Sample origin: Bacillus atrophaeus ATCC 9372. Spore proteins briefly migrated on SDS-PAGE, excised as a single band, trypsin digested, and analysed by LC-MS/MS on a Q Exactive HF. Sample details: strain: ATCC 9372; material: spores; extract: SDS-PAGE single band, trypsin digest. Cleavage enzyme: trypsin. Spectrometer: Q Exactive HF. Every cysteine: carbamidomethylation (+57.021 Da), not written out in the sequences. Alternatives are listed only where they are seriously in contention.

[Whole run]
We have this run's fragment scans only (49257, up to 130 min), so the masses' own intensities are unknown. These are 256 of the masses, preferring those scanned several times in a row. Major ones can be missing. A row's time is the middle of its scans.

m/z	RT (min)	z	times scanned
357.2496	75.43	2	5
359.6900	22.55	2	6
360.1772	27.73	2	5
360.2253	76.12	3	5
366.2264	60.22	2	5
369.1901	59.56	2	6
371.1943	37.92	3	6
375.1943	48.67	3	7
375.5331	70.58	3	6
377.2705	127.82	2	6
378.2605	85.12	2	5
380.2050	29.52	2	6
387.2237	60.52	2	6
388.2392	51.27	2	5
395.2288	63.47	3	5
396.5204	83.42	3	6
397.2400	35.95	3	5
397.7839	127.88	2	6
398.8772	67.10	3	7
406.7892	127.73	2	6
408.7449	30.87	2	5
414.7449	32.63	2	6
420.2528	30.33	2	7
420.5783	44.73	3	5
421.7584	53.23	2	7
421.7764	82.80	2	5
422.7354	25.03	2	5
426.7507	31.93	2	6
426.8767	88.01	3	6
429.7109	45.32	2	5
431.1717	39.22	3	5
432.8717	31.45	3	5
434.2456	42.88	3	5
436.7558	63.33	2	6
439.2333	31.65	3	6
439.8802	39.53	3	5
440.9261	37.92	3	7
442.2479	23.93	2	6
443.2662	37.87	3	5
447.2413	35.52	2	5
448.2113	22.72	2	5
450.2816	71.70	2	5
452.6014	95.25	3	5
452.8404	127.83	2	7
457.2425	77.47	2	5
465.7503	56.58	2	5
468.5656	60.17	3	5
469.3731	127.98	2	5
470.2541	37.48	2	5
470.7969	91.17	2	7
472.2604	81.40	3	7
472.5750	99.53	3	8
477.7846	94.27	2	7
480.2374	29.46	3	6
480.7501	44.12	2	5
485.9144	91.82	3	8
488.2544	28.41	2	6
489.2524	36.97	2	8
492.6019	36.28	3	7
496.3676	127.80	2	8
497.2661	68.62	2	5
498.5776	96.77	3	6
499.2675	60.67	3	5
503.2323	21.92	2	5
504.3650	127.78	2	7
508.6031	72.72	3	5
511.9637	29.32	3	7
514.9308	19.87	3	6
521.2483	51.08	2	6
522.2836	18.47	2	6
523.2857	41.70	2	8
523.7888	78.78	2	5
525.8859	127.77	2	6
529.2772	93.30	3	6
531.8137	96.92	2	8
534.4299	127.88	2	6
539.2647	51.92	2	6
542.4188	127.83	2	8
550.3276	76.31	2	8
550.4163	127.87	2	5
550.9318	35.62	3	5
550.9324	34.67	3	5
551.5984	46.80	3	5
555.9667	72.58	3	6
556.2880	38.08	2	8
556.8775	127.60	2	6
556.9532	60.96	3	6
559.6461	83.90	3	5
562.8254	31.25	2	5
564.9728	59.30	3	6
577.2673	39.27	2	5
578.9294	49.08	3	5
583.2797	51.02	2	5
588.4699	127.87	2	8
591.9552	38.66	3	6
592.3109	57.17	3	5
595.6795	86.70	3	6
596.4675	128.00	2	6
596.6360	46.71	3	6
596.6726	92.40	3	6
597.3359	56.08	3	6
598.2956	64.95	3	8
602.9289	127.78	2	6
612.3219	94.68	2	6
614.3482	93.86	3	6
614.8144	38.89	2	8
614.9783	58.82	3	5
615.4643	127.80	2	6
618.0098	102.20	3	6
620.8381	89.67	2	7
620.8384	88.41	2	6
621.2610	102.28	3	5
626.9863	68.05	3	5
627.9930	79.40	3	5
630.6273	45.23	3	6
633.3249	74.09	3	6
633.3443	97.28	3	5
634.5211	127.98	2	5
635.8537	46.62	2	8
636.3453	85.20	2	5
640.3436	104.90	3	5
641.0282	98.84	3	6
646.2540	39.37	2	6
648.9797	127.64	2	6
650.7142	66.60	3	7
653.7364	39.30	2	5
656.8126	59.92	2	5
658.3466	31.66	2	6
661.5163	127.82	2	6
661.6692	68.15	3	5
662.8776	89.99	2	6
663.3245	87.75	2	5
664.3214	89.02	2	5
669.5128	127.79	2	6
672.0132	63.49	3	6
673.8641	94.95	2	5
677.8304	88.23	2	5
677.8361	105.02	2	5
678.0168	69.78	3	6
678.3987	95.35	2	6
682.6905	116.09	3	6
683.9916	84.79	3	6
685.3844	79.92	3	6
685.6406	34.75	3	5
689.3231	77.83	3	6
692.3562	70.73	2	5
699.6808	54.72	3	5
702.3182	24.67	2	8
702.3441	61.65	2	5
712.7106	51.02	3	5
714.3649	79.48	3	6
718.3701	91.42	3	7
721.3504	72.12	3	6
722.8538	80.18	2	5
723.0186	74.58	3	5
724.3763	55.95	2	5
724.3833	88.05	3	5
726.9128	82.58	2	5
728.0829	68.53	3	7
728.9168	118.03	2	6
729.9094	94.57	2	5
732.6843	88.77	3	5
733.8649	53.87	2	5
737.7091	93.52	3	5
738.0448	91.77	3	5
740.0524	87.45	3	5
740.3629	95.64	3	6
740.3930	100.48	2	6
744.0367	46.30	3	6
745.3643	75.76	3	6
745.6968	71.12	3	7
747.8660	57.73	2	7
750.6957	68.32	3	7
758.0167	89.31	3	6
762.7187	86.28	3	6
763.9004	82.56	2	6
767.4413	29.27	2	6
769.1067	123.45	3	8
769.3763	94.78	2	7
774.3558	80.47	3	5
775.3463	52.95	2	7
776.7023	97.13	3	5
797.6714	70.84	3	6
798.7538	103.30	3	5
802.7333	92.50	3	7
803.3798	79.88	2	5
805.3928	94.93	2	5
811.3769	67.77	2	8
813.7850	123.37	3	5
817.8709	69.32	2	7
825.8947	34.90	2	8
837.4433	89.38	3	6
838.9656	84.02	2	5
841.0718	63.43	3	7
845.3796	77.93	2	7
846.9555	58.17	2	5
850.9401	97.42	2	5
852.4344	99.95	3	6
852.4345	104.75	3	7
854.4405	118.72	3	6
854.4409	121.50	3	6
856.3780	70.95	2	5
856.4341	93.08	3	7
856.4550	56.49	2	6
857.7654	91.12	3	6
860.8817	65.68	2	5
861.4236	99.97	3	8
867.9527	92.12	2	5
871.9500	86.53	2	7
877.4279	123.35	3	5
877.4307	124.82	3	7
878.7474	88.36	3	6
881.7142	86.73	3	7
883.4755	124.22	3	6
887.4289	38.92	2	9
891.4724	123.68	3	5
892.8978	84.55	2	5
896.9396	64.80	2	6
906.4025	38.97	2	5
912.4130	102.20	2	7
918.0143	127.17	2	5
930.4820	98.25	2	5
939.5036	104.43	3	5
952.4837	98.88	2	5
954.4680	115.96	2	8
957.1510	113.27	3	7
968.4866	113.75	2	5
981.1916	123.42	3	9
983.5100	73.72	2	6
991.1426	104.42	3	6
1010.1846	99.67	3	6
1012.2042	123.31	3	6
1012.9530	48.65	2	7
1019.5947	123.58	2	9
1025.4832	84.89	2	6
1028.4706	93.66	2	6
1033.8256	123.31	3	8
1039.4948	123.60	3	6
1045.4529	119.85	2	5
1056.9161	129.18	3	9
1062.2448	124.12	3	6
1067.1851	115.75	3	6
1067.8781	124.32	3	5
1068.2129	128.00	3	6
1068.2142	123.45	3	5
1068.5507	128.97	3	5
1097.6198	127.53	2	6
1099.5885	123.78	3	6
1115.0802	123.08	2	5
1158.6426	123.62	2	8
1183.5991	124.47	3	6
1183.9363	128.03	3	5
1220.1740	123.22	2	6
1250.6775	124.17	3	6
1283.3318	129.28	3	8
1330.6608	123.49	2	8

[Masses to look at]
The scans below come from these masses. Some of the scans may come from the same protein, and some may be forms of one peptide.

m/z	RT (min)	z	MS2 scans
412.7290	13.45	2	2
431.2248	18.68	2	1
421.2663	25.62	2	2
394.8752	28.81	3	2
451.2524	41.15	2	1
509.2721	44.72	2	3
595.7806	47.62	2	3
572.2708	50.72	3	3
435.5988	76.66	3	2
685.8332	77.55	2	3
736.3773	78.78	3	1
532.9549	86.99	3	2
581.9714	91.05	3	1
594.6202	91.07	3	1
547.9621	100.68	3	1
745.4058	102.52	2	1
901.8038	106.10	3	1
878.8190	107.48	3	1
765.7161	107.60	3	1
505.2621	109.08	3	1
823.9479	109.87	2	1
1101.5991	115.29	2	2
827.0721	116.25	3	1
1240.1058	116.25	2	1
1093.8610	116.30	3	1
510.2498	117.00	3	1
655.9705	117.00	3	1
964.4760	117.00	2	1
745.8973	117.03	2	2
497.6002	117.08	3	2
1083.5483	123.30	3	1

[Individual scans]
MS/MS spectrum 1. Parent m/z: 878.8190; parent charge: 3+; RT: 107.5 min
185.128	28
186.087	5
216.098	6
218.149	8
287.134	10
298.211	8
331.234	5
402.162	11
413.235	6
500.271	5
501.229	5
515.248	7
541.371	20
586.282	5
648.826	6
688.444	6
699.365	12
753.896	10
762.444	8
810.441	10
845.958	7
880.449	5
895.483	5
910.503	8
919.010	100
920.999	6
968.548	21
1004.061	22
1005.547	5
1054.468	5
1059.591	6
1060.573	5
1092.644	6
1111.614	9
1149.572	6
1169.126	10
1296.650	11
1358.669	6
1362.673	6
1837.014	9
Peak labels:
218.149	y2
331.234	y3
541.371	y5
688.444	y6
1092.644	y10
762.444	y13++
1837.014	y16
919.010	y16++
968.548	y17++
1004.061	y18++
1111.614	y20++
1169.126	y21++
185.128	b2
298.211	b3
413.235	b4
500.271	b5
699.365	b7
895.483	b9
910.503	y16-NH3++
1059.591	y19-NH3++
216.098	int(SQ)
287.134	int(SQA)
402.162	int(DSQA)
Hits:
1. ALLDSQAVPTDFQRPGHIFPLIAK, probability 0.99
Source protein: Riboflavin biosynthesis protein RibBA (ribBA, A0ABM5LY42)

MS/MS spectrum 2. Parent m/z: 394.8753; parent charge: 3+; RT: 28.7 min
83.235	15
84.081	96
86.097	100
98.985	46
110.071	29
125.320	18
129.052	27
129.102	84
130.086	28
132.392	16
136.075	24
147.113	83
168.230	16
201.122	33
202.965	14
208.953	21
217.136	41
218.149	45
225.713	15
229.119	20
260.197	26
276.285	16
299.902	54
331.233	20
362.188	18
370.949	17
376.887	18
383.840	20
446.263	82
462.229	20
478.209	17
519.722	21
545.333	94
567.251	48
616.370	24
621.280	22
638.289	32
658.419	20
Peak labels:
147.113	y1
218.149	y2
331.233	y3
446.263	y4
545.333	y5
616.370	y6
567.251	b6
638.289	b7
129.102	y1-H2O
130.086	y1-NH3
201.122	y2-NH3
478.209	b5-H2O
229.119	int(DL)
84.081	imm K-NH3
86.097	imm L/I
110.071	imm H
Hits:
1. AGHTEAAVDLAK, probability 0.99
Source protein: Riboflavin biosynthesis protein RibBA (ribBA, A0ABM5LY42)

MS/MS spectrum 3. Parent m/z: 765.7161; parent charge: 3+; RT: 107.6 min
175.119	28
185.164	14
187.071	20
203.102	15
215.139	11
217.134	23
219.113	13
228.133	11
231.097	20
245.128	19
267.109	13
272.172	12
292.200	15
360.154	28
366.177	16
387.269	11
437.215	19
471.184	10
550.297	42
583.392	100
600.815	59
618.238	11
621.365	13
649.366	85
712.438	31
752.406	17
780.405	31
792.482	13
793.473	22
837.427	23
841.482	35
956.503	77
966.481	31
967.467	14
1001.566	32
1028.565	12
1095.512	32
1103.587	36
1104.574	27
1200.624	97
Peak labels:
175.119	y1
387.269	y3
583.392	y5
292.200	y5++
712.438	y6
841.482	y7
956.503	y8
1200.624	y10
600.815	y10++
267.109	b2
366.177	b3
437.215	b4
219.113	b4++
550.297	b5
649.366	b6
780.405	b7
837.427	b8
1095.512	b10
187.071	int(GE)
217.134	int(PF-CO)
245.128	int(PF)
360.154	int(PFD)
618.238	int(PFDEE)
Hits:
1. EHVALVMGEEPFDEEPVLVR, probability 0.98
Source protein: Riboflavin biosynthesis protein RibBA (ribBA, A0ABM5LY42)

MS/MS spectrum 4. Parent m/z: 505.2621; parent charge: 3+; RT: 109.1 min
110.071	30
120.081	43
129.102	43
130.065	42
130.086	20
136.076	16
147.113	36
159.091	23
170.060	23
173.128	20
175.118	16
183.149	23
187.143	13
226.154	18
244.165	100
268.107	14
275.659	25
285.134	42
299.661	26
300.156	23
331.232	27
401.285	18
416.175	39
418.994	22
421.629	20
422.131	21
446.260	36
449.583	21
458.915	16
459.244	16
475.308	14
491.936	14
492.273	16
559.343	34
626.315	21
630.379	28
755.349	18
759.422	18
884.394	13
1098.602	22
Peak labels:
147.113	y1
331.232	y3
446.260	y4
559.343	y5
630.379	y6
759.422	y7
1098.602	y10
416.175	b3
626.315	b5
755.349	b6
884.394	b7
129.102	y1-H2O
130.086	y1-NH3
492.273	y9-H2O++
300.156	int(ALD)
110.071	imm H
120.081	imm F
Hits:
1. MFHPIEEALDALK, probability 0.99
Source protein: Riboflavin biosynthesis protein RibBA (ribBA, A0ABM5LY42)

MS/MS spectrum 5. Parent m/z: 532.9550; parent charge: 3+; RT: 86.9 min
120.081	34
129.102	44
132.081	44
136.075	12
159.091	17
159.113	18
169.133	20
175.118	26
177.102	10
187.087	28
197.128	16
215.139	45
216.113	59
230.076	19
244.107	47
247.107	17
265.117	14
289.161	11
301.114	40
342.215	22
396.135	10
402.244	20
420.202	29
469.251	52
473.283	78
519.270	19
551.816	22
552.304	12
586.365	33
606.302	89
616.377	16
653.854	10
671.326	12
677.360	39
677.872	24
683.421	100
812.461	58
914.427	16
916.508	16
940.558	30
Peak labels:
175.118	y1
289.161	y2
402.244	y3
473.283	y4
586.365	y5
683.421	y6
342.215	y6++
812.461	y7
940.558	y8
244.107	b2
914.427	b8
216.113	a2
230.076	int(DN)
301.114	int(DNA)
159.091	imm W
Hits:
1. GWDNALKEPLAINR, probability 0.99
Source protein: Oligoendopeptidase F (BATR1942_14395, A0ABN3ZHZ2)

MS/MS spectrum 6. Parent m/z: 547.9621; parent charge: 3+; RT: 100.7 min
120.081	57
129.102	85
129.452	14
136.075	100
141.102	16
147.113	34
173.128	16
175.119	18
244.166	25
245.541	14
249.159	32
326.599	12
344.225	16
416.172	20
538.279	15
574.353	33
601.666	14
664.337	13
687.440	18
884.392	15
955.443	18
Relative to scan 4, this peptide measures about 128.10 Da heavier. The peaks in common include that scan's b3, b7 and y1. Moved by the same mass: scan 4's y4 to 574.353 (y5 here), y5 to 687.440 (y6 here).
Peak labels:
147.113	y1
574.353	y5
687.440	y6
344.225	y6++
416.172	b3
884.392	b7
955.443	b8
129.102	y1-H2O
120.081	imm F
Hits:
1. MFHPIEEALDALKK, probability 0.90
Source protein: Riboflavin biosynthesis protein RibBA (ribBA, A0ABM5LY42)

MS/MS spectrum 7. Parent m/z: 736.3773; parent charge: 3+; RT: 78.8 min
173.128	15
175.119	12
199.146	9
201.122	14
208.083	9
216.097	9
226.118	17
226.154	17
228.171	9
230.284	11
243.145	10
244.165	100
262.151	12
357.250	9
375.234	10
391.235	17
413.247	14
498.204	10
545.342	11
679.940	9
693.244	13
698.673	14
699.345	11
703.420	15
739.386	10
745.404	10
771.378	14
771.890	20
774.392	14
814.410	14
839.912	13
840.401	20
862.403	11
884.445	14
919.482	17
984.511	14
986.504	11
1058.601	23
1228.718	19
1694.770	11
Peak labels:
244.165	y2
357.250	y3
703.420	y6
919.482	y8
771.378	y13++
839.912	y14++
201.122	b2
226.154	y2-H2O
739.386	y13-CH4SO++
173.128	a2
Hits:
1. LSQSLHAFKEM[+15.9949]TDAFQLPK, probability 0.90
Source protein: Oligoendopeptidase F (BATR1942_14395, A0ABN3ZHZ2)

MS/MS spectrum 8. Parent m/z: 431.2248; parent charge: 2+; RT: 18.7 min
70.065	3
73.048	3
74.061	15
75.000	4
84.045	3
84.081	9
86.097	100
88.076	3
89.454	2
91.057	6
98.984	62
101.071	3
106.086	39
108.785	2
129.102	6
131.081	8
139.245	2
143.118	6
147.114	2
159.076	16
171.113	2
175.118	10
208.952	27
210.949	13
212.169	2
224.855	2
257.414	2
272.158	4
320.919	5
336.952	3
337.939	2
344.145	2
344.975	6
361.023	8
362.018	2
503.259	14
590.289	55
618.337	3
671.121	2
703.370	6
Peak labels:
175.118	y1
503.259	y4
590.289	y5
703.370	y6
159.076	b2
272.158	b3
74.061	a1
131.081	a2
143.118	int(GI-CO)
171.113	int(GI)
84.045	imm E-H2O
86.097	imm L/I
101.071	imm Q
Hits:
1. TGISAQER, probability 0.99
Source protein: Riboflavin biosynthesis protein RibBA (ribBA, A0ABM5LY42)

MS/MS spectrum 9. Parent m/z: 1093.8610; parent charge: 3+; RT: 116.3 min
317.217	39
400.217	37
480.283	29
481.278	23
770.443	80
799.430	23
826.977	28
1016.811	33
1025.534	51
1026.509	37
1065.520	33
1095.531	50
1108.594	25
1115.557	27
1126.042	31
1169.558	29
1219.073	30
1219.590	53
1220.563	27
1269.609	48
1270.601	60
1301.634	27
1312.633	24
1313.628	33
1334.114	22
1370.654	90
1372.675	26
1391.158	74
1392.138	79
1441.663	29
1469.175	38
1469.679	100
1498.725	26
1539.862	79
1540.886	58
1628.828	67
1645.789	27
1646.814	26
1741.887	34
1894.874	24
Peak labels:
317.217	y3
480.283	y4
799.430	y7
1025.534	y9
1169.558	y11
1313.628	y13
1370.654	y14
1498.725	y15
1645.789	y16
1126.042	y21++
1219.073	y22++
1269.609	y23++
1334.114	y24++
1391.158	y25++
1469.175	y27++
400.217	b4
1095.531	y10-NH3
1628.828	y16-NH3
481.278	b5-H2O
1469.679	b13-H2O
1392.138	b26-NH3++
Hits:
1. TLQGVNETWDLETFFKGGSGSPEFTAYIGK, probability 0.90
Source protein: Oligoendopeptidase F (BATR1942_14395, A0ABN3ZHZ2)

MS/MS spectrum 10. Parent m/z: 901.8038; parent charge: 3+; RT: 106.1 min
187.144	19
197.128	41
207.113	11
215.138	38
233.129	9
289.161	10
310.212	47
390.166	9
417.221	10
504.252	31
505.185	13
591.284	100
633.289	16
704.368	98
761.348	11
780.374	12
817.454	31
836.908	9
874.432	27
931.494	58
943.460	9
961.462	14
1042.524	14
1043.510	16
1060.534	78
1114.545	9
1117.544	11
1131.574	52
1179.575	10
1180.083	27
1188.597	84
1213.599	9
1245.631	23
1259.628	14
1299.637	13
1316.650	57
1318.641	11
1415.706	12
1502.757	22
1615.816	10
Peak labels:
289.161	y2
417.221	y3
504.252	y4
591.284	y5
704.368	y6
817.454	y7
931.494	y8
1060.534	y9
1131.574	y10
1259.628	y11
1316.650	y12
1415.706	y13
1502.757	y14
1615.816	y15
1188.597	y21++
215.138	b2
1042.524	y9-H2O
1043.510	y9-NH3
1114.545	y10-NH3
1299.637	y12-NH3
1179.575	y21-H2O++
1180.083	y21-NH3++
197.128	b2-H2O
310.212	b3-H2O
187.144	a2
390.166	int(PYE)
633.289	int(PYEDK)
761.348	int(PYEDKQ)
Hits:
1. ITIPYEDKQLSVGQAENLLSSQNR, probability 0.99
Source protein: Oligoendopeptidase F (BATR1942_14395, A0ABN3ZHZ2)

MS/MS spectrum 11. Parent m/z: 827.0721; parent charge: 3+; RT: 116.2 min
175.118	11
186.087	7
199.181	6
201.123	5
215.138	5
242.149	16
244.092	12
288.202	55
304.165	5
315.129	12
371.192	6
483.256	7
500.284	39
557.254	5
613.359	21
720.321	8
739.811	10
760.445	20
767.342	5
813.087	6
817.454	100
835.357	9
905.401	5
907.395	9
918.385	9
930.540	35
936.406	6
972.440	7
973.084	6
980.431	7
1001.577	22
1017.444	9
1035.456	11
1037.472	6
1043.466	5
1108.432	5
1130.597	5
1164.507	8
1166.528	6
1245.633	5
Peak labels:
175.118	y1
288.202	y2
500.284	y4
613.359	y5
760.445	y6
817.454	y7
930.540	y8
1001.577	y9
242.149	b2
371.192	b3
557.254	b5
720.321	b6
835.357	b7
936.406	b8
1035.456	b9
1164.507	b10
483.256	y4-NH3
918.385	b8-H2O
1017.444	b9-H2O
186.087	int(AN)
201.123	int(TV)
244.092	int(NE)
315.129	int(EAN)
Hits:
1. LQEEGYDTVEANEALGFLPDLR, probability 0.99
Source protein: Riboflavin biosynthesis protein RibBA (ribBA, A0ABM5LY42)

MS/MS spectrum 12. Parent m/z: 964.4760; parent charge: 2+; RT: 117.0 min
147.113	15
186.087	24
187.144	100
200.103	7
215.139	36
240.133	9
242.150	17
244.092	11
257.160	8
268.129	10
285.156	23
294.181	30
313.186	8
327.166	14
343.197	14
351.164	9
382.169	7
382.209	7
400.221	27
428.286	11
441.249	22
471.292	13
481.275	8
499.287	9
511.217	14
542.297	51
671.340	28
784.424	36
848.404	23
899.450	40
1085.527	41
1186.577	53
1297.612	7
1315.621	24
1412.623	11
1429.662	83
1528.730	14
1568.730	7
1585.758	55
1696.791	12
Peak labels:
147.113	y1
294.181	y2
441.249	y3
542.297	y4
671.340	y5
784.424	y6
899.450	y7
1085.527	y8
1186.577	y9
1315.621	y10
1429.662	y11
1528.730	y12
1585.758	y13
215.139	b2
343.197	b3
400.221	b4
499.287	b5
1297.612	y10-H2O
1412.623	y11-NH3
1568.730	y13-NH3
1696.791	y14-NH3
848.404	y14-H2O++
382.209	b4-H2O
481.275	b5-H2O
187.144	a2
471.292	a5
186.087	int(QG)
242.150	int(LQ)
244.092	int(NE)
285.156	int(QGV)
Hits:
1. TLQGVNETWDLETFFK, probability 0.99
Source protein: Oligoendopeptidase F (BATR1942_14395, A0ABN3ZHZ2)

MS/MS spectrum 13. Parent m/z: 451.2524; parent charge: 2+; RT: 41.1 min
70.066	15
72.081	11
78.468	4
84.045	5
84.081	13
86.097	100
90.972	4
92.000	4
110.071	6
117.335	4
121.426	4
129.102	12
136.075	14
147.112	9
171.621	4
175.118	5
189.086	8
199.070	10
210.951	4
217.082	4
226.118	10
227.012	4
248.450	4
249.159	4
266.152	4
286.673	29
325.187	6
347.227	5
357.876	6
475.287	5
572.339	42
Peak labels:
147.112	y1
347.227	y3
475.287	y4
572.339	y5
286.673	y5++
217.082	b2
129.102	y1-H2O
199.070	b2-H2O
189.086	a2
226.118	int(PQ)
325.187	int(PQV)
70.066	imm P
72.081	imm V
84.045	imm E-H2O
84.081	imm K-NH3
86.097	imm L/I
Hits:
1. ESIPQVTK, probability 0.99
Source protein: Branched chain amino acids transporter (BATR1942_20745, A0ABM5M4I5)

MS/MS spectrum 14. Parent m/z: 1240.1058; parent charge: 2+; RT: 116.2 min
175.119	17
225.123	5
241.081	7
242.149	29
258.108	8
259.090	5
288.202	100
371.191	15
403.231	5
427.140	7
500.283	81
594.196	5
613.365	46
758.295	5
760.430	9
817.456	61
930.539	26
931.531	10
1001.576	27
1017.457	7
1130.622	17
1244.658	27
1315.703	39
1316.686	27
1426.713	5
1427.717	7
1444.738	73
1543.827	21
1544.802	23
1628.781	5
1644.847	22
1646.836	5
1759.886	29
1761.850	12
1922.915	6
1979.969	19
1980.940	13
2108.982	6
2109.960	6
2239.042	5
The same neutral mass as scan 11, at another charge and at about the same time. The peaks in common include scan 11's y1, y2, y4, y5, y6, y7, y8 and y9.
Peak labels:
175.119	y1
288.202	y2
403.231	y3
500.283	y4
613.365	y5
760.430	y6
817.456	y7
930.539	y8
1001.576	y9
1130.622	y10
1244.658	y11
1315.703	y12
1444.738	y13
1543.827	y14
1644.847	y15
1759.886	y16
1979.969	y18
2108.982	y19
242.149	b2
371.191	b3
1426.713	y13-H2O
1427.717	y13-NH3
225.123	b2-NH3
1017.457	b9-H2O
241.081	int(EE-H2O)
258.108	int(QE)
259.090	int(EE)
Hits:
1. LQEEGYDTVEANEALGFLPDLR, probability 0.99
Source protein: Riboflavin biosynthesis protein RibBA (ribBA, A0ABM5LY42)

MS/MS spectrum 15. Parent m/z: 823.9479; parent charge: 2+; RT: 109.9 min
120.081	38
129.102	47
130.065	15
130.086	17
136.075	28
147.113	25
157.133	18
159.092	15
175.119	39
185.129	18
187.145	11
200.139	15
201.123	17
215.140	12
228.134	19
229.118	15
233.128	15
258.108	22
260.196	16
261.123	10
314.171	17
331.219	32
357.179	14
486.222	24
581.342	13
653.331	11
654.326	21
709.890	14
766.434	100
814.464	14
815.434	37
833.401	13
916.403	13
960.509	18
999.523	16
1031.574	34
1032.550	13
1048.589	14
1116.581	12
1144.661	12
Peak labels:
175.119	y1
331.219	y2
1048.589	y8
581.342	y9++
709.890	y11++
766.434	y12++
229.118	b2
357.179	b3
486.222	b4
833.401	b7
1031.574	y8-NH3
1144.661	y9-NH3
201.123	a2
815.434	parent-NH3++
157.133	int(IA-CO)
185.129	int(IA)
258.108	int(QE)
314.171	int(EIA)
136.075	imm Y
Hits:
1. DLQEIAYILQERR, probability 0.99
Source protein: Oligoendopeptidase F (BATR1942_14395, A0ABN3ZHZ2)

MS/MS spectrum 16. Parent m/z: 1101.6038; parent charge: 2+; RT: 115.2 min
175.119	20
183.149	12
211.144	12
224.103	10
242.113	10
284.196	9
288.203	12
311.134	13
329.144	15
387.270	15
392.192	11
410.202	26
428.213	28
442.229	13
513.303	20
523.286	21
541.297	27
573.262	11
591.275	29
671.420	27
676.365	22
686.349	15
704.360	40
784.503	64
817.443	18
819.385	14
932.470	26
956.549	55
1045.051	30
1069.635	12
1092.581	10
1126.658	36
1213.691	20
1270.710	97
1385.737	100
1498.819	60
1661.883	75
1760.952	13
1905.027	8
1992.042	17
Peak labels:
1498.819	y13
1661.883	y14
1045.051	y19++
541.297	b6
704.360	b7
523.286	b6-H2O
686.349	b7-H2O
513.303	a6
676.365	a7
1092.581	parent-H2O++
Hits:
1. IAGLEGYGLQIAERVPLQM[+15.9949]K, probability 0.30
2. IAGLEGYLGQIAERVPLQM[+15.9949]K, probability 0.10
3. another sequence or form, probability 0.60
These differ by one swap of neighbours.
Source protein: Riboflavin biosynthesis protein RibBA (ribBA, A0ABM5LY42), if the peptide is right
Apparently also in the isolation window: IPSGSVYIDGSGIGDIGNIVLR, charge 2, m/z 1101.59; its peaks: y1 175.119, b2 211.144, y2 288.203, y3 387.270, b5 442.229, y7 784.503, b8 817.443, b9 932.470, y9 956.549, y10 1069.635, y13 1270.710, y14 1385.737, y17 1760.952

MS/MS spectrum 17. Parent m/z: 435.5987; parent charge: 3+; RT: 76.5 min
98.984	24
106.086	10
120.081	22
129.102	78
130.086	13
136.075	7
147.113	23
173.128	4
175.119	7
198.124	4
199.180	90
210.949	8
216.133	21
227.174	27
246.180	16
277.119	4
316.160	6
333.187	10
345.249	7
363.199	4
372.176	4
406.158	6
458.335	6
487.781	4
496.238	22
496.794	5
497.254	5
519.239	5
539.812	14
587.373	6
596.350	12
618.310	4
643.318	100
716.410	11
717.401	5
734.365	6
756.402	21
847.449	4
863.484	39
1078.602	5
Peak labels:
147.113	y1
246.180	y2
345.249	y3
173.128	y3++
458.335	y4
587.373	y5
716.410	y6
863.484	y7
1078.602	y9
539.812	y9++
596.350	y10++
227.174	b2
847.449	b7
129.102	y1-H2O
130.086	y1-NH3
487.781	y8-NH3++
199.180	a2
198.124	int(SK-H2O)
216.133	int(SK)
277.119	int(FE)
363.199	int(SKF)
372.176	int(EEI)
406.158	int(FEE)
519.239	int(FEEI)
120.081	imm F
Hits:
1. ILSKFEEIVVK, probability 0.99
Source protein: Oligoendopeptidase F (BATR1942_14395, A0ABN3ZHZ2)

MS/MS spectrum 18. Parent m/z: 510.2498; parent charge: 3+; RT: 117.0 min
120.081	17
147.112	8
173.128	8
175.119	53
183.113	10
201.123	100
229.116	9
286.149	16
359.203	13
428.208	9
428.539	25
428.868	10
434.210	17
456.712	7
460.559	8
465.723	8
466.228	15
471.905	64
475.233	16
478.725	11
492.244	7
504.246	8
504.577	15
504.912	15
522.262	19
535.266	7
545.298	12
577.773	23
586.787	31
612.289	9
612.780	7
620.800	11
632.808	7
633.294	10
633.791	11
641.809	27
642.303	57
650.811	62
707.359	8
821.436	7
Peak labels: none made
Hits: no reliable match

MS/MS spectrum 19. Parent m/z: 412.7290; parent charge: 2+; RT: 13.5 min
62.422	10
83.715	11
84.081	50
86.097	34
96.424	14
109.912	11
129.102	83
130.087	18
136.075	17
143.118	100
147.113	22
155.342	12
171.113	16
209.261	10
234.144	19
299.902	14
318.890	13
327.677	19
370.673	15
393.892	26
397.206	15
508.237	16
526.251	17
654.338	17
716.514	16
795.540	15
Peak labels:
147.113	y1
234.144	y2
397.206	y3
526.251	y4
654.338	y5
327.677	y5++
171.113	b2
129.102	y1-H2O
130.087	y1-NH3
508.237	y4-H2O
143.118	a2
84.081	imm K-NH3
86.097	imm L/I
136.075	imm Y
Hits:
1. GLKEYSK, probability 0.99
Source protein: ATP synthase subunit a (atpB, A0ABN3ZEI7)

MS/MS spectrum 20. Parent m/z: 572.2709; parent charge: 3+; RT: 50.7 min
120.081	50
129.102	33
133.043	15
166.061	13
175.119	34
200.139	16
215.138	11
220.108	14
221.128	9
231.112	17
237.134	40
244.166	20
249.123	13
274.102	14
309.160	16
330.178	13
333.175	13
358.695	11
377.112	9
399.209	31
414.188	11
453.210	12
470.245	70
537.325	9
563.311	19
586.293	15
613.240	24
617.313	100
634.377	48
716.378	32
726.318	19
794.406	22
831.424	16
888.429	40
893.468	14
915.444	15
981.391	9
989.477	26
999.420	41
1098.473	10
Peak labels:
175.119	y1
399.209	y3
470.245	y4
617.313	y5
309.160	y5++
716.378	y6
358.695	y6++
888.429	y8
989.477	y9
237.134	b2
453.210	b4
613.240	b5
726.318	b6
414.188	b7++
999.420	b9
215.138	int(LT)
274.102	int(TGD)
377.112	int(SEC)
120.081	imm F
133.043	imm C(cam)
Hits:
1. VHSECLTGDVFASHR, probability 0.99
Source protein: Riboflavin biosynthesis protein RibBA (ribBA, A0ABM5LY42)

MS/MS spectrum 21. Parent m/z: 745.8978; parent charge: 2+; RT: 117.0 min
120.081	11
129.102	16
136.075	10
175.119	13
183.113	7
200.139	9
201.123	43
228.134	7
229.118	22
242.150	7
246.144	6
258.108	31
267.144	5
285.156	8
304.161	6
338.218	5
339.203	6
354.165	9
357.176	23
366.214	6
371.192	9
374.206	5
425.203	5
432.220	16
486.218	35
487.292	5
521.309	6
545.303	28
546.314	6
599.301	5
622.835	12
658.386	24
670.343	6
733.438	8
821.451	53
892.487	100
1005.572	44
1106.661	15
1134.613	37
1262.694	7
Relative to scan 15, this peptide measures about 156.10 Da lighter. Shared peaks include scan 15's b2, b3, b4 and y1. Moved by the same mass: that scan's y8 to 892.487 (y7 here).
Peak labels:
175.119	y1
304.161	y2
432.220	y3
545.303	y4
658.386	y5
821.451	y6
892.487	y7
1005.572	y8
1134.613	y9
229.118	b2
357.176	b3
486.218	b4
599.301	b5
670.343	b6
622.835	y10-H2O++
201.123	a2
242.150	int(LQ)
258.108	int(QE)
371.192	int(LQE)
136.075	imm Y
Hits:
1. DLQEIAYILQER, probability 0.99
Source protein: Oligoendopeptidase F (BATR1942_14395, A0ABN3ZHZ2)

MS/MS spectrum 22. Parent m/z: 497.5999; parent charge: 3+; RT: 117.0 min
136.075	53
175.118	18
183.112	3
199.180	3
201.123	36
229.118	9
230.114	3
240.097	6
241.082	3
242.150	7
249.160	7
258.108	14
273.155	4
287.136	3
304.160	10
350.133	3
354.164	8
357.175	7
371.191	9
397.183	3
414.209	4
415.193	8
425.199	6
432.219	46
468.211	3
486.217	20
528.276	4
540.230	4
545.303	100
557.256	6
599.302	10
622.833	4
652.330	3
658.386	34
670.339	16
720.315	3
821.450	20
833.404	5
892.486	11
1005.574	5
The same neutral mass as scan 21, at another charge and at about the same time. Shared peaks include scan 21's y1, y2, y3, y4, y5, y6, y7 and y8.
Peak labels:
175.118	y1
304.160	y2
432.219	y3
545.303	y4
273.155	y4++
658.386	y5
821.450	y6
892.486	y7
1005.574	y8
229.118	b2
357.175	b3
486.217	b4
599.302	b5
670.339	b6
833.404	b7
287.136	y2-NH3
414.209	y3-H2O
415.193	y3-NH3
528.276	y4-NH3
622.833	y10-H2O++
468.211	b4-H2O
652.330	b6-H2O
201.123	a2
230.114	int(QE-CO)
240.097	int(QE-H2O)
242.150	int(LQ)
258.108	int(QE)
371.191	int(LQE)
136.075	imm Y
Hits:
1. DLQEIAYILQER, probability 0.99
Source protein: Oligoendopeptidase F (BATR1942_14395, A0ABN3ZHZ2)

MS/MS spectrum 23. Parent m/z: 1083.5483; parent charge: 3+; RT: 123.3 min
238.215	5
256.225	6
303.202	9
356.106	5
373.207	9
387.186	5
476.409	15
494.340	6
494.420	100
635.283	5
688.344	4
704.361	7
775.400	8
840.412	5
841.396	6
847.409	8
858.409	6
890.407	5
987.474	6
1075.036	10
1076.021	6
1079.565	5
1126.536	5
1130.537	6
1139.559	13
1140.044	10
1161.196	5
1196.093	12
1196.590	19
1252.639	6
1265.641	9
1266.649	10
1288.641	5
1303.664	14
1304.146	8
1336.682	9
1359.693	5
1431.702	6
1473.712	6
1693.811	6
Peak labels:
303.202	y3
1079.565	y10
1265.641	y11
1336.682	y12
1693.811	y15
847.409	y15++
1075.036	y20++
1139.559	y21++
1196.093	y22++
1252.639	y23++
1431.702	y26++
387.186	b4
858.409	b8
1473.712	b27++
1130.537	y21-H2O++
840.412	b8-H2O
841.396	b8-NH3
1196.590	y22++ iso1
1266.649	y11 iso1
Hits:
1. LSADQETLIEGLAVDGYHAWGDLYNTIVGK, probability 0.90
Source protein: Oligoendopeptidase F (BATR1942_14395, A0ABN3ZHZ2)

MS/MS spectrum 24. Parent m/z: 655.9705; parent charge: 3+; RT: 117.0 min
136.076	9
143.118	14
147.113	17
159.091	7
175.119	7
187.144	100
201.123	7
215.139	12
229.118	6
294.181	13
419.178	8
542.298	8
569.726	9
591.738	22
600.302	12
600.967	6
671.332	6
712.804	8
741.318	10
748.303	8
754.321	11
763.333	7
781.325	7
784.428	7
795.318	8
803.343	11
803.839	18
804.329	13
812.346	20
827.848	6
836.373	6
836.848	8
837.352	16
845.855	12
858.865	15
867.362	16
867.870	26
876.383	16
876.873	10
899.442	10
Relative to scan 12, the neutral mass is about 37.95 Da heavier. Shared peaks include that scan's b2, y1, y2, y4, y5, y6 and y7.
Peak labels:
147.113	y1
294.181	y2
542.298	y4
671.332	y5
784.428	y6
899.442	y7
812.346	y13++
876.383	y14++
215.139	b2
803.343	y13-H2O++
803.839	y13-NH3++
867.870	y14-NH3++
187.144	a2
201.123	int(DL-CO)
229.118	int(DL)
159.091	imm W
Hits:
1. TLQGVNETWDLETFFK with a potassium ion in place of a proton (+37.956 Da) (unlocalised), probability 0.90
Source protein: Oligoendopeptidase F (BATR1942_14395, A0ABN3ZHZ2)

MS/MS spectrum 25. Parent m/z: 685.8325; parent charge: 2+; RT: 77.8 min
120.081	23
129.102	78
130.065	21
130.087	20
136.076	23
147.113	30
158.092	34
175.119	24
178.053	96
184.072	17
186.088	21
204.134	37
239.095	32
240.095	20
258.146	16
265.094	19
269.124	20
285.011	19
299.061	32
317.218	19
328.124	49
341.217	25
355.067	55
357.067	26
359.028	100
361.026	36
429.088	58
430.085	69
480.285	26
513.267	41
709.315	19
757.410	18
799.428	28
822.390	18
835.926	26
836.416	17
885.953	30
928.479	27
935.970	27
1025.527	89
Relative to scan 9, this peptide measures about 1908.91 Da lighter. Shared peaks include scan 9's y3, y4, y7 and y9.
Peak labels:
147.113	y1
204.134	y2
317.218	y3
480.285	y4
799.428	y7
928.479	y8
1025.527	y9
513.267	y9++
129.102	y1-H2O
130.087	y1-NH3
184.072	b3-H2O
328.124	b5-H2O
709.315	int(PEFTAY)
120.081	imm F
136.076	imm Y
Hits:
1. GGSGSPEFTAYIGK, probability 0.99
Source protein: Oligoendopeptidase F (BATR1942_14395, A0ABN3ZHZ2)

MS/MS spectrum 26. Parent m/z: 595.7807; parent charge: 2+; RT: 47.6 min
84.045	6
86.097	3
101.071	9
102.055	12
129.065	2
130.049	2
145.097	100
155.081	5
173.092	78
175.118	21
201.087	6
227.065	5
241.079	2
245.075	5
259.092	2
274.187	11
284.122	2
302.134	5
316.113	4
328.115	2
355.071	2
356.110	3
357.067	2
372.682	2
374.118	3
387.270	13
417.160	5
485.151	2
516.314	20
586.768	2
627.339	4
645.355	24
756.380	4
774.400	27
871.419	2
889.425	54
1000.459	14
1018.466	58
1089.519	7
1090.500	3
Peak labels:
175.118	y1
274.187	y2
387.270	y3
516.314	y4
645.355	y5
774.400	y6
889.425	y7
1018.466	y8
173.092	b2
302.134	b3
417.160	b4
627.339	y5-H2O
756.380	y6-H2O
871.419	y7-H2O
1000.459	y8-H2O
155.081	b2-H2O
284.122	b3-H2O
145.097	a2
586.768	parent-H2O++
201.087	int(AE)
227.065	int(ED-H2O)
241.079	int(EE-H2O)
245.075	int(ED)
259.092	int(EE)
316.113	int(AED)
356.110	int(EDE-H2O)
374.118	int(EDE)
84.045	imm E-H2O
86.097	imm L/I
102.055	imm E
Hits:
1. TAEDEEELVR, probability 0.99
Source protein: Oligoendopeptidase F (BATR1942_14395, A0ABN3ZHZ2)

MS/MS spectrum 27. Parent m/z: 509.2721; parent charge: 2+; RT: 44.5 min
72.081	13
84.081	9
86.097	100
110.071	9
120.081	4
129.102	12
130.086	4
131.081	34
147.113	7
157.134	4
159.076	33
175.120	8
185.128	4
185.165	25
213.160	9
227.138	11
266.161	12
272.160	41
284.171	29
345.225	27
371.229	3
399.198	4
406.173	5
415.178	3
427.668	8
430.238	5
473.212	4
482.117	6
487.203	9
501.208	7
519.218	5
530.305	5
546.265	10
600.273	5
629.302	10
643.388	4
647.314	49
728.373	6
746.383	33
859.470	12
Peak labels:
147.113	y1
284.171	y2
399.198	y3
546.265	y4
647.314	y5
746.383	y6
859.470	y7
430.238	y7++
159.076	b2
272.160	b3
371.229	b4
129.102	y1-H2O
130.086	y1-NH3
266.161	y2-H2O
629.302	y5-H2O
728.373	y6-H2O
131.081	a2
157.134	int(AL-CO)
185.128	int(AL)
185.165	int(LV-CO)
213.160	int(LV)
501.208	int(TFDH)
72.081	imm V
84.081	imm K-NH3
86.097	imm L/I
110.071	imm H
120.081	imm F
Hits:
1. SALVTFDHK, probability 0.99
Source protein: Oligoendopeptidase F (BATR1942_14395, A0ABN3ZHZ2)

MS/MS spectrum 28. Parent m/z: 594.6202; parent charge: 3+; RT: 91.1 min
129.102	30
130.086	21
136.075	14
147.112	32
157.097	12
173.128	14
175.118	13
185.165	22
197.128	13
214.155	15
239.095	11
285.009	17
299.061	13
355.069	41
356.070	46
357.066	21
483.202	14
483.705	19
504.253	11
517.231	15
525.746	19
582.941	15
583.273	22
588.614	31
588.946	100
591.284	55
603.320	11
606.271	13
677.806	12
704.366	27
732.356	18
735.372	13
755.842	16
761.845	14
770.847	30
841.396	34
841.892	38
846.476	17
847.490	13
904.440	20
Peak labels:
175.118	y1
504.253	y4
591.284	y5
704.366	y6
677.806	y12++
770.847	y14++
761.845	y14-H2O++
214.155	a2
588.614	parent-H2O+++
588.946	parent-NH3+++
Hits:
1. QLSVGQAENLLSSQNR plus a calcium ion in place of two protons (+37.947 Da), site not determined, probability 0.40
2. another sequence or form, probability 0.60
Source protein: Oligoendopeptidase F (BATR1942_14395, A0ABN3ZHZ2), if the peptide is right

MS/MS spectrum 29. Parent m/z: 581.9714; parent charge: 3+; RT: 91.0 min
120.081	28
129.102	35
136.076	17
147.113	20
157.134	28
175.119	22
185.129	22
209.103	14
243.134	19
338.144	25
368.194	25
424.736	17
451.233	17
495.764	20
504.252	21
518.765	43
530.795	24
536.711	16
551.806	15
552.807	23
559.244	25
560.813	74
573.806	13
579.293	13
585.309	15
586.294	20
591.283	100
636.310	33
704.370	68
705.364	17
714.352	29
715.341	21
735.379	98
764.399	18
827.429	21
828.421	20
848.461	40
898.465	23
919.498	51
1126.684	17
Relative to scan 10, this peptide measures about 959.50 Da lighter. The peaks in common include that scan's y4, y5 and y6.
Peak labels:
175.119	y1
504.252	y4
591.283	y5
704.370	y6
Hits:
1. QLSVGQAENLLSSQNR, probability 0.90
Source protein: Oligoendopeptidase F (BATR1942_14395, A0ABN3ZHZ2)

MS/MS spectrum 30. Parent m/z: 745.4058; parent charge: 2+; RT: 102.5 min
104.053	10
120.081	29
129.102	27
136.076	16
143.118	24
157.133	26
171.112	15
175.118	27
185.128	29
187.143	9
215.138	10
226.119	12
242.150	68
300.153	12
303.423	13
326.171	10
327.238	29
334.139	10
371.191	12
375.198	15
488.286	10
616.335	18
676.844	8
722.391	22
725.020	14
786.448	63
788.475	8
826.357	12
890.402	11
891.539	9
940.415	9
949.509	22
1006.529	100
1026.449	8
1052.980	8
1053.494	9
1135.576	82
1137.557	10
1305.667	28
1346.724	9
Peak labels:
175.118	y1
375.198	y3
488.286	y4
616.335	y5
786.448	y7
949.509	y8
1006.529	y9
1135.576	y10
1305.667	y12
185.128	b2
242.150	b3
157.133	a2
143.118	int(GL-CO)
171.112	int(GL)
300.153	int(GLE)
371.191	int(AGLE)
136.076	imm Y
Hits:
1. IAGLEGYGLQIAER, probability 0.99
Source protein: Riboflavin biosynthesis protein RibBA (ribBA, A0ABM5LY42)

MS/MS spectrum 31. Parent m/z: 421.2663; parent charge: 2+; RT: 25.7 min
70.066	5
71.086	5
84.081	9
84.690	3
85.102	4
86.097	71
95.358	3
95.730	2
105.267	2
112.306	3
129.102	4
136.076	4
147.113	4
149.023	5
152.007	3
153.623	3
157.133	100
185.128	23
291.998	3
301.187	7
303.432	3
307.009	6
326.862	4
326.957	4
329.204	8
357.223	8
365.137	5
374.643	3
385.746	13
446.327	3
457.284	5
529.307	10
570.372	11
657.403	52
Peak labels:
147.113	y1
301.187	y3
457.284	y4
570.372	y5
657.403	y6
329.204	y6++
385.746	y7++
185.128	b2
129.102	y1-H2O
157.133	a2
357.223	int(SIR)
70.066	imm P
84.081	imm K-NH3
86.097	imm L/I
Hits:
1. ALSIRPGK, probability 0.99
Source protein: ATP synthase subunit a (atpB, A0ABN3ZEI7)

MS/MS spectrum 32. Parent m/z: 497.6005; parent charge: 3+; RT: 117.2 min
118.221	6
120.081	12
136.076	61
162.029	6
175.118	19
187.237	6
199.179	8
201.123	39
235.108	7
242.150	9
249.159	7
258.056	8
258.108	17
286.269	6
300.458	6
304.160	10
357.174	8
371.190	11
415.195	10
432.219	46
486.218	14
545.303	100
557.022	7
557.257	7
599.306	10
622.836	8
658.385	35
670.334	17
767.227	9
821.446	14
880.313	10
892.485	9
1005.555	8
The same neutral mass as scan 21, at another charge and at about the same time. Recurring here: that scan's y1, y2, y3, y4, y5, y6, y7 and y8.
Peak labels:
175.118	y1
304.160	y2
432.219	y3
545.303	y4
658.385	y5
821.446	y6
892.485	y7
1005.555	y8
357.174	b3
486.218	b4
599.306	b5
670.334	b6
415.195	y3-NH3
622.836	y10-H2O++
201.123	a2
235.108	int(AY)
242.150	int(LQ)
258.108	int(QE)
371.190	int(LQE)
136.076	imm Y
Hits:
1. DLQEIAYILQER, probability 0.99
Source protein: Oligoendopeptidase F (BATR1942_14395, A0ABN3ZHZ2)

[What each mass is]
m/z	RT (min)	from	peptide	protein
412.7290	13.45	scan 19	GLKEYSK	atpB
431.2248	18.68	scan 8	TGISAQER	ribBA
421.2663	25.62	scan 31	ALSIRPGK	atpB
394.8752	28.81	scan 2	AGHTEAAVDLAK	ribBA
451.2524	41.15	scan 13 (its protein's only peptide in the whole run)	ESIPQVTK	Branched chain amino acids transporter (A0ABM5M4I5) (rests on one peptide)
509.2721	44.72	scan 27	SALVTFDHK	Oligoendopeptidase F (A0ABN3ZHZ2)
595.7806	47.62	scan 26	TAEDEEELVR	Oligoendopeptidase F (A0ABN3ZHZ2)
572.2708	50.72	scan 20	VHSECLTGDVFASHR	ribBA
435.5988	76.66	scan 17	ILSKFEEIVVK	Oligoendopeptidase F (A0ABN3ZHZ2)
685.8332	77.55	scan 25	GGSGSPEFTAYIGK	Oligoendopeptidase F (A0ABN3ZHZ2)
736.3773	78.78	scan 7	LSQSLHAFKEM[+15.9949]TDAFQLPK	Oligoendopeptidase F (A0ABN3ZHZ2)
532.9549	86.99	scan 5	GWDNALKEPLAINR	Oligoendopeptidase F (A0ABN3ZHZ2)
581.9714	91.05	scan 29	QLSVGQAENLLSSQNR	Oligoendopeptidase F (A0ABN3ZHZ2)
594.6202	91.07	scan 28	QLSVGQAENLLSSQNR plus a calcium ion in place of two protons (+37.947 Da), site not determined (only a guess)	Oligoendopeptidase F (A0ABN3ZHZ2), if the peptide is right
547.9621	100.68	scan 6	MFHPIEEALDALKK	ribBA
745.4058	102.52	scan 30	IAGLEGYGLQIAER	ribBA
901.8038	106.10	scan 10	ITIPYEDKQLSVGQAENLLSSQNR	Oligoendopeptidase F (A0ABN3ZHZ2)
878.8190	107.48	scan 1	ALLDSQAVPTDFQRPGHIFPLIAK	ribBA
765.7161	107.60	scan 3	EHVALVMGEEPFDEEPVLVR	ribBA
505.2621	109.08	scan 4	MFHPIEEALDALK	ribBA
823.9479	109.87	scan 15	DLQEIAYILQERR	Oligoendopeptidase F (A0ABN3ZHZ2)
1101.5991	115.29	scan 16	IAGLEGYGLQIAERVPLQM[+15.9949]K (only a guess)	ribBA, if the peptide is right
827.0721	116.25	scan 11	LQEEGYDTVEANEALGFLPDLR	ribBA
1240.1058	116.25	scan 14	LQEEGYDTVEANEALGFLPDLR	ribBA
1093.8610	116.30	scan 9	TLQGVNETWDLETFFKGGSGSPEFTAYIGK	Oligoendopeptidase F (A0ABN3ZHZ2)
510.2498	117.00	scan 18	unlabelled	-
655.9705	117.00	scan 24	TLQGVNETWDLETFFK with a potassium ion in place of a proton (+37.956 Da); the site is not settled	Oligoendopeptidase F (A0ABN3ZHZ2)
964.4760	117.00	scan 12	TLQGVNETWDLETFFK	Oligoendopeptidase F (A0ABN3ZHZ2)
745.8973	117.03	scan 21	DLQEIAYILQER	Oligoendopeptidase F (A0ABN3ZHZ2)
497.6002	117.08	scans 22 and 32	DLQEIAYILQER	Oligoendopeptidase F (A0ABN3ZHZ2)
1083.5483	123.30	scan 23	LSADQETLIEGLAVDGYHAWGDLYNTIVGK	Oligoendopeptidase F (A0ABN3ZHZ2)

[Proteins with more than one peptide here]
- Scans 1, 2, 3, 4, 6, 8, 11, 14, 20 and 30: 9 peptides of Riboflavin biosynthesis protein RibBA (ribBA, A0ABM5LY42). These scans cover residues 1-14, 95-102, 108-131, 139-150, 232-266, 309-330 and 357-370 of its 398 residues. Scan 16 may belong here too.
- Scans 5, 7, 9, 10, 12, 15, 17, 21, 22, 23, 24, 25, 26, 27, 29 and 32: 13 peptides of Oligoendopeptidase F (BATR1942_14395, A0ABN3ZHZ2). These scans cover residues 2-71, 108-116, 133-145, 152-205 and 245-258 of its 594 residues. Scan 28 may belong here too.
- Scans 19 and 31: 2 peptides of ATP synthase subunit a (atpB, A0ABN3ZEI7). These scans cover residues 40-47 and 136-142 of its 244 residues.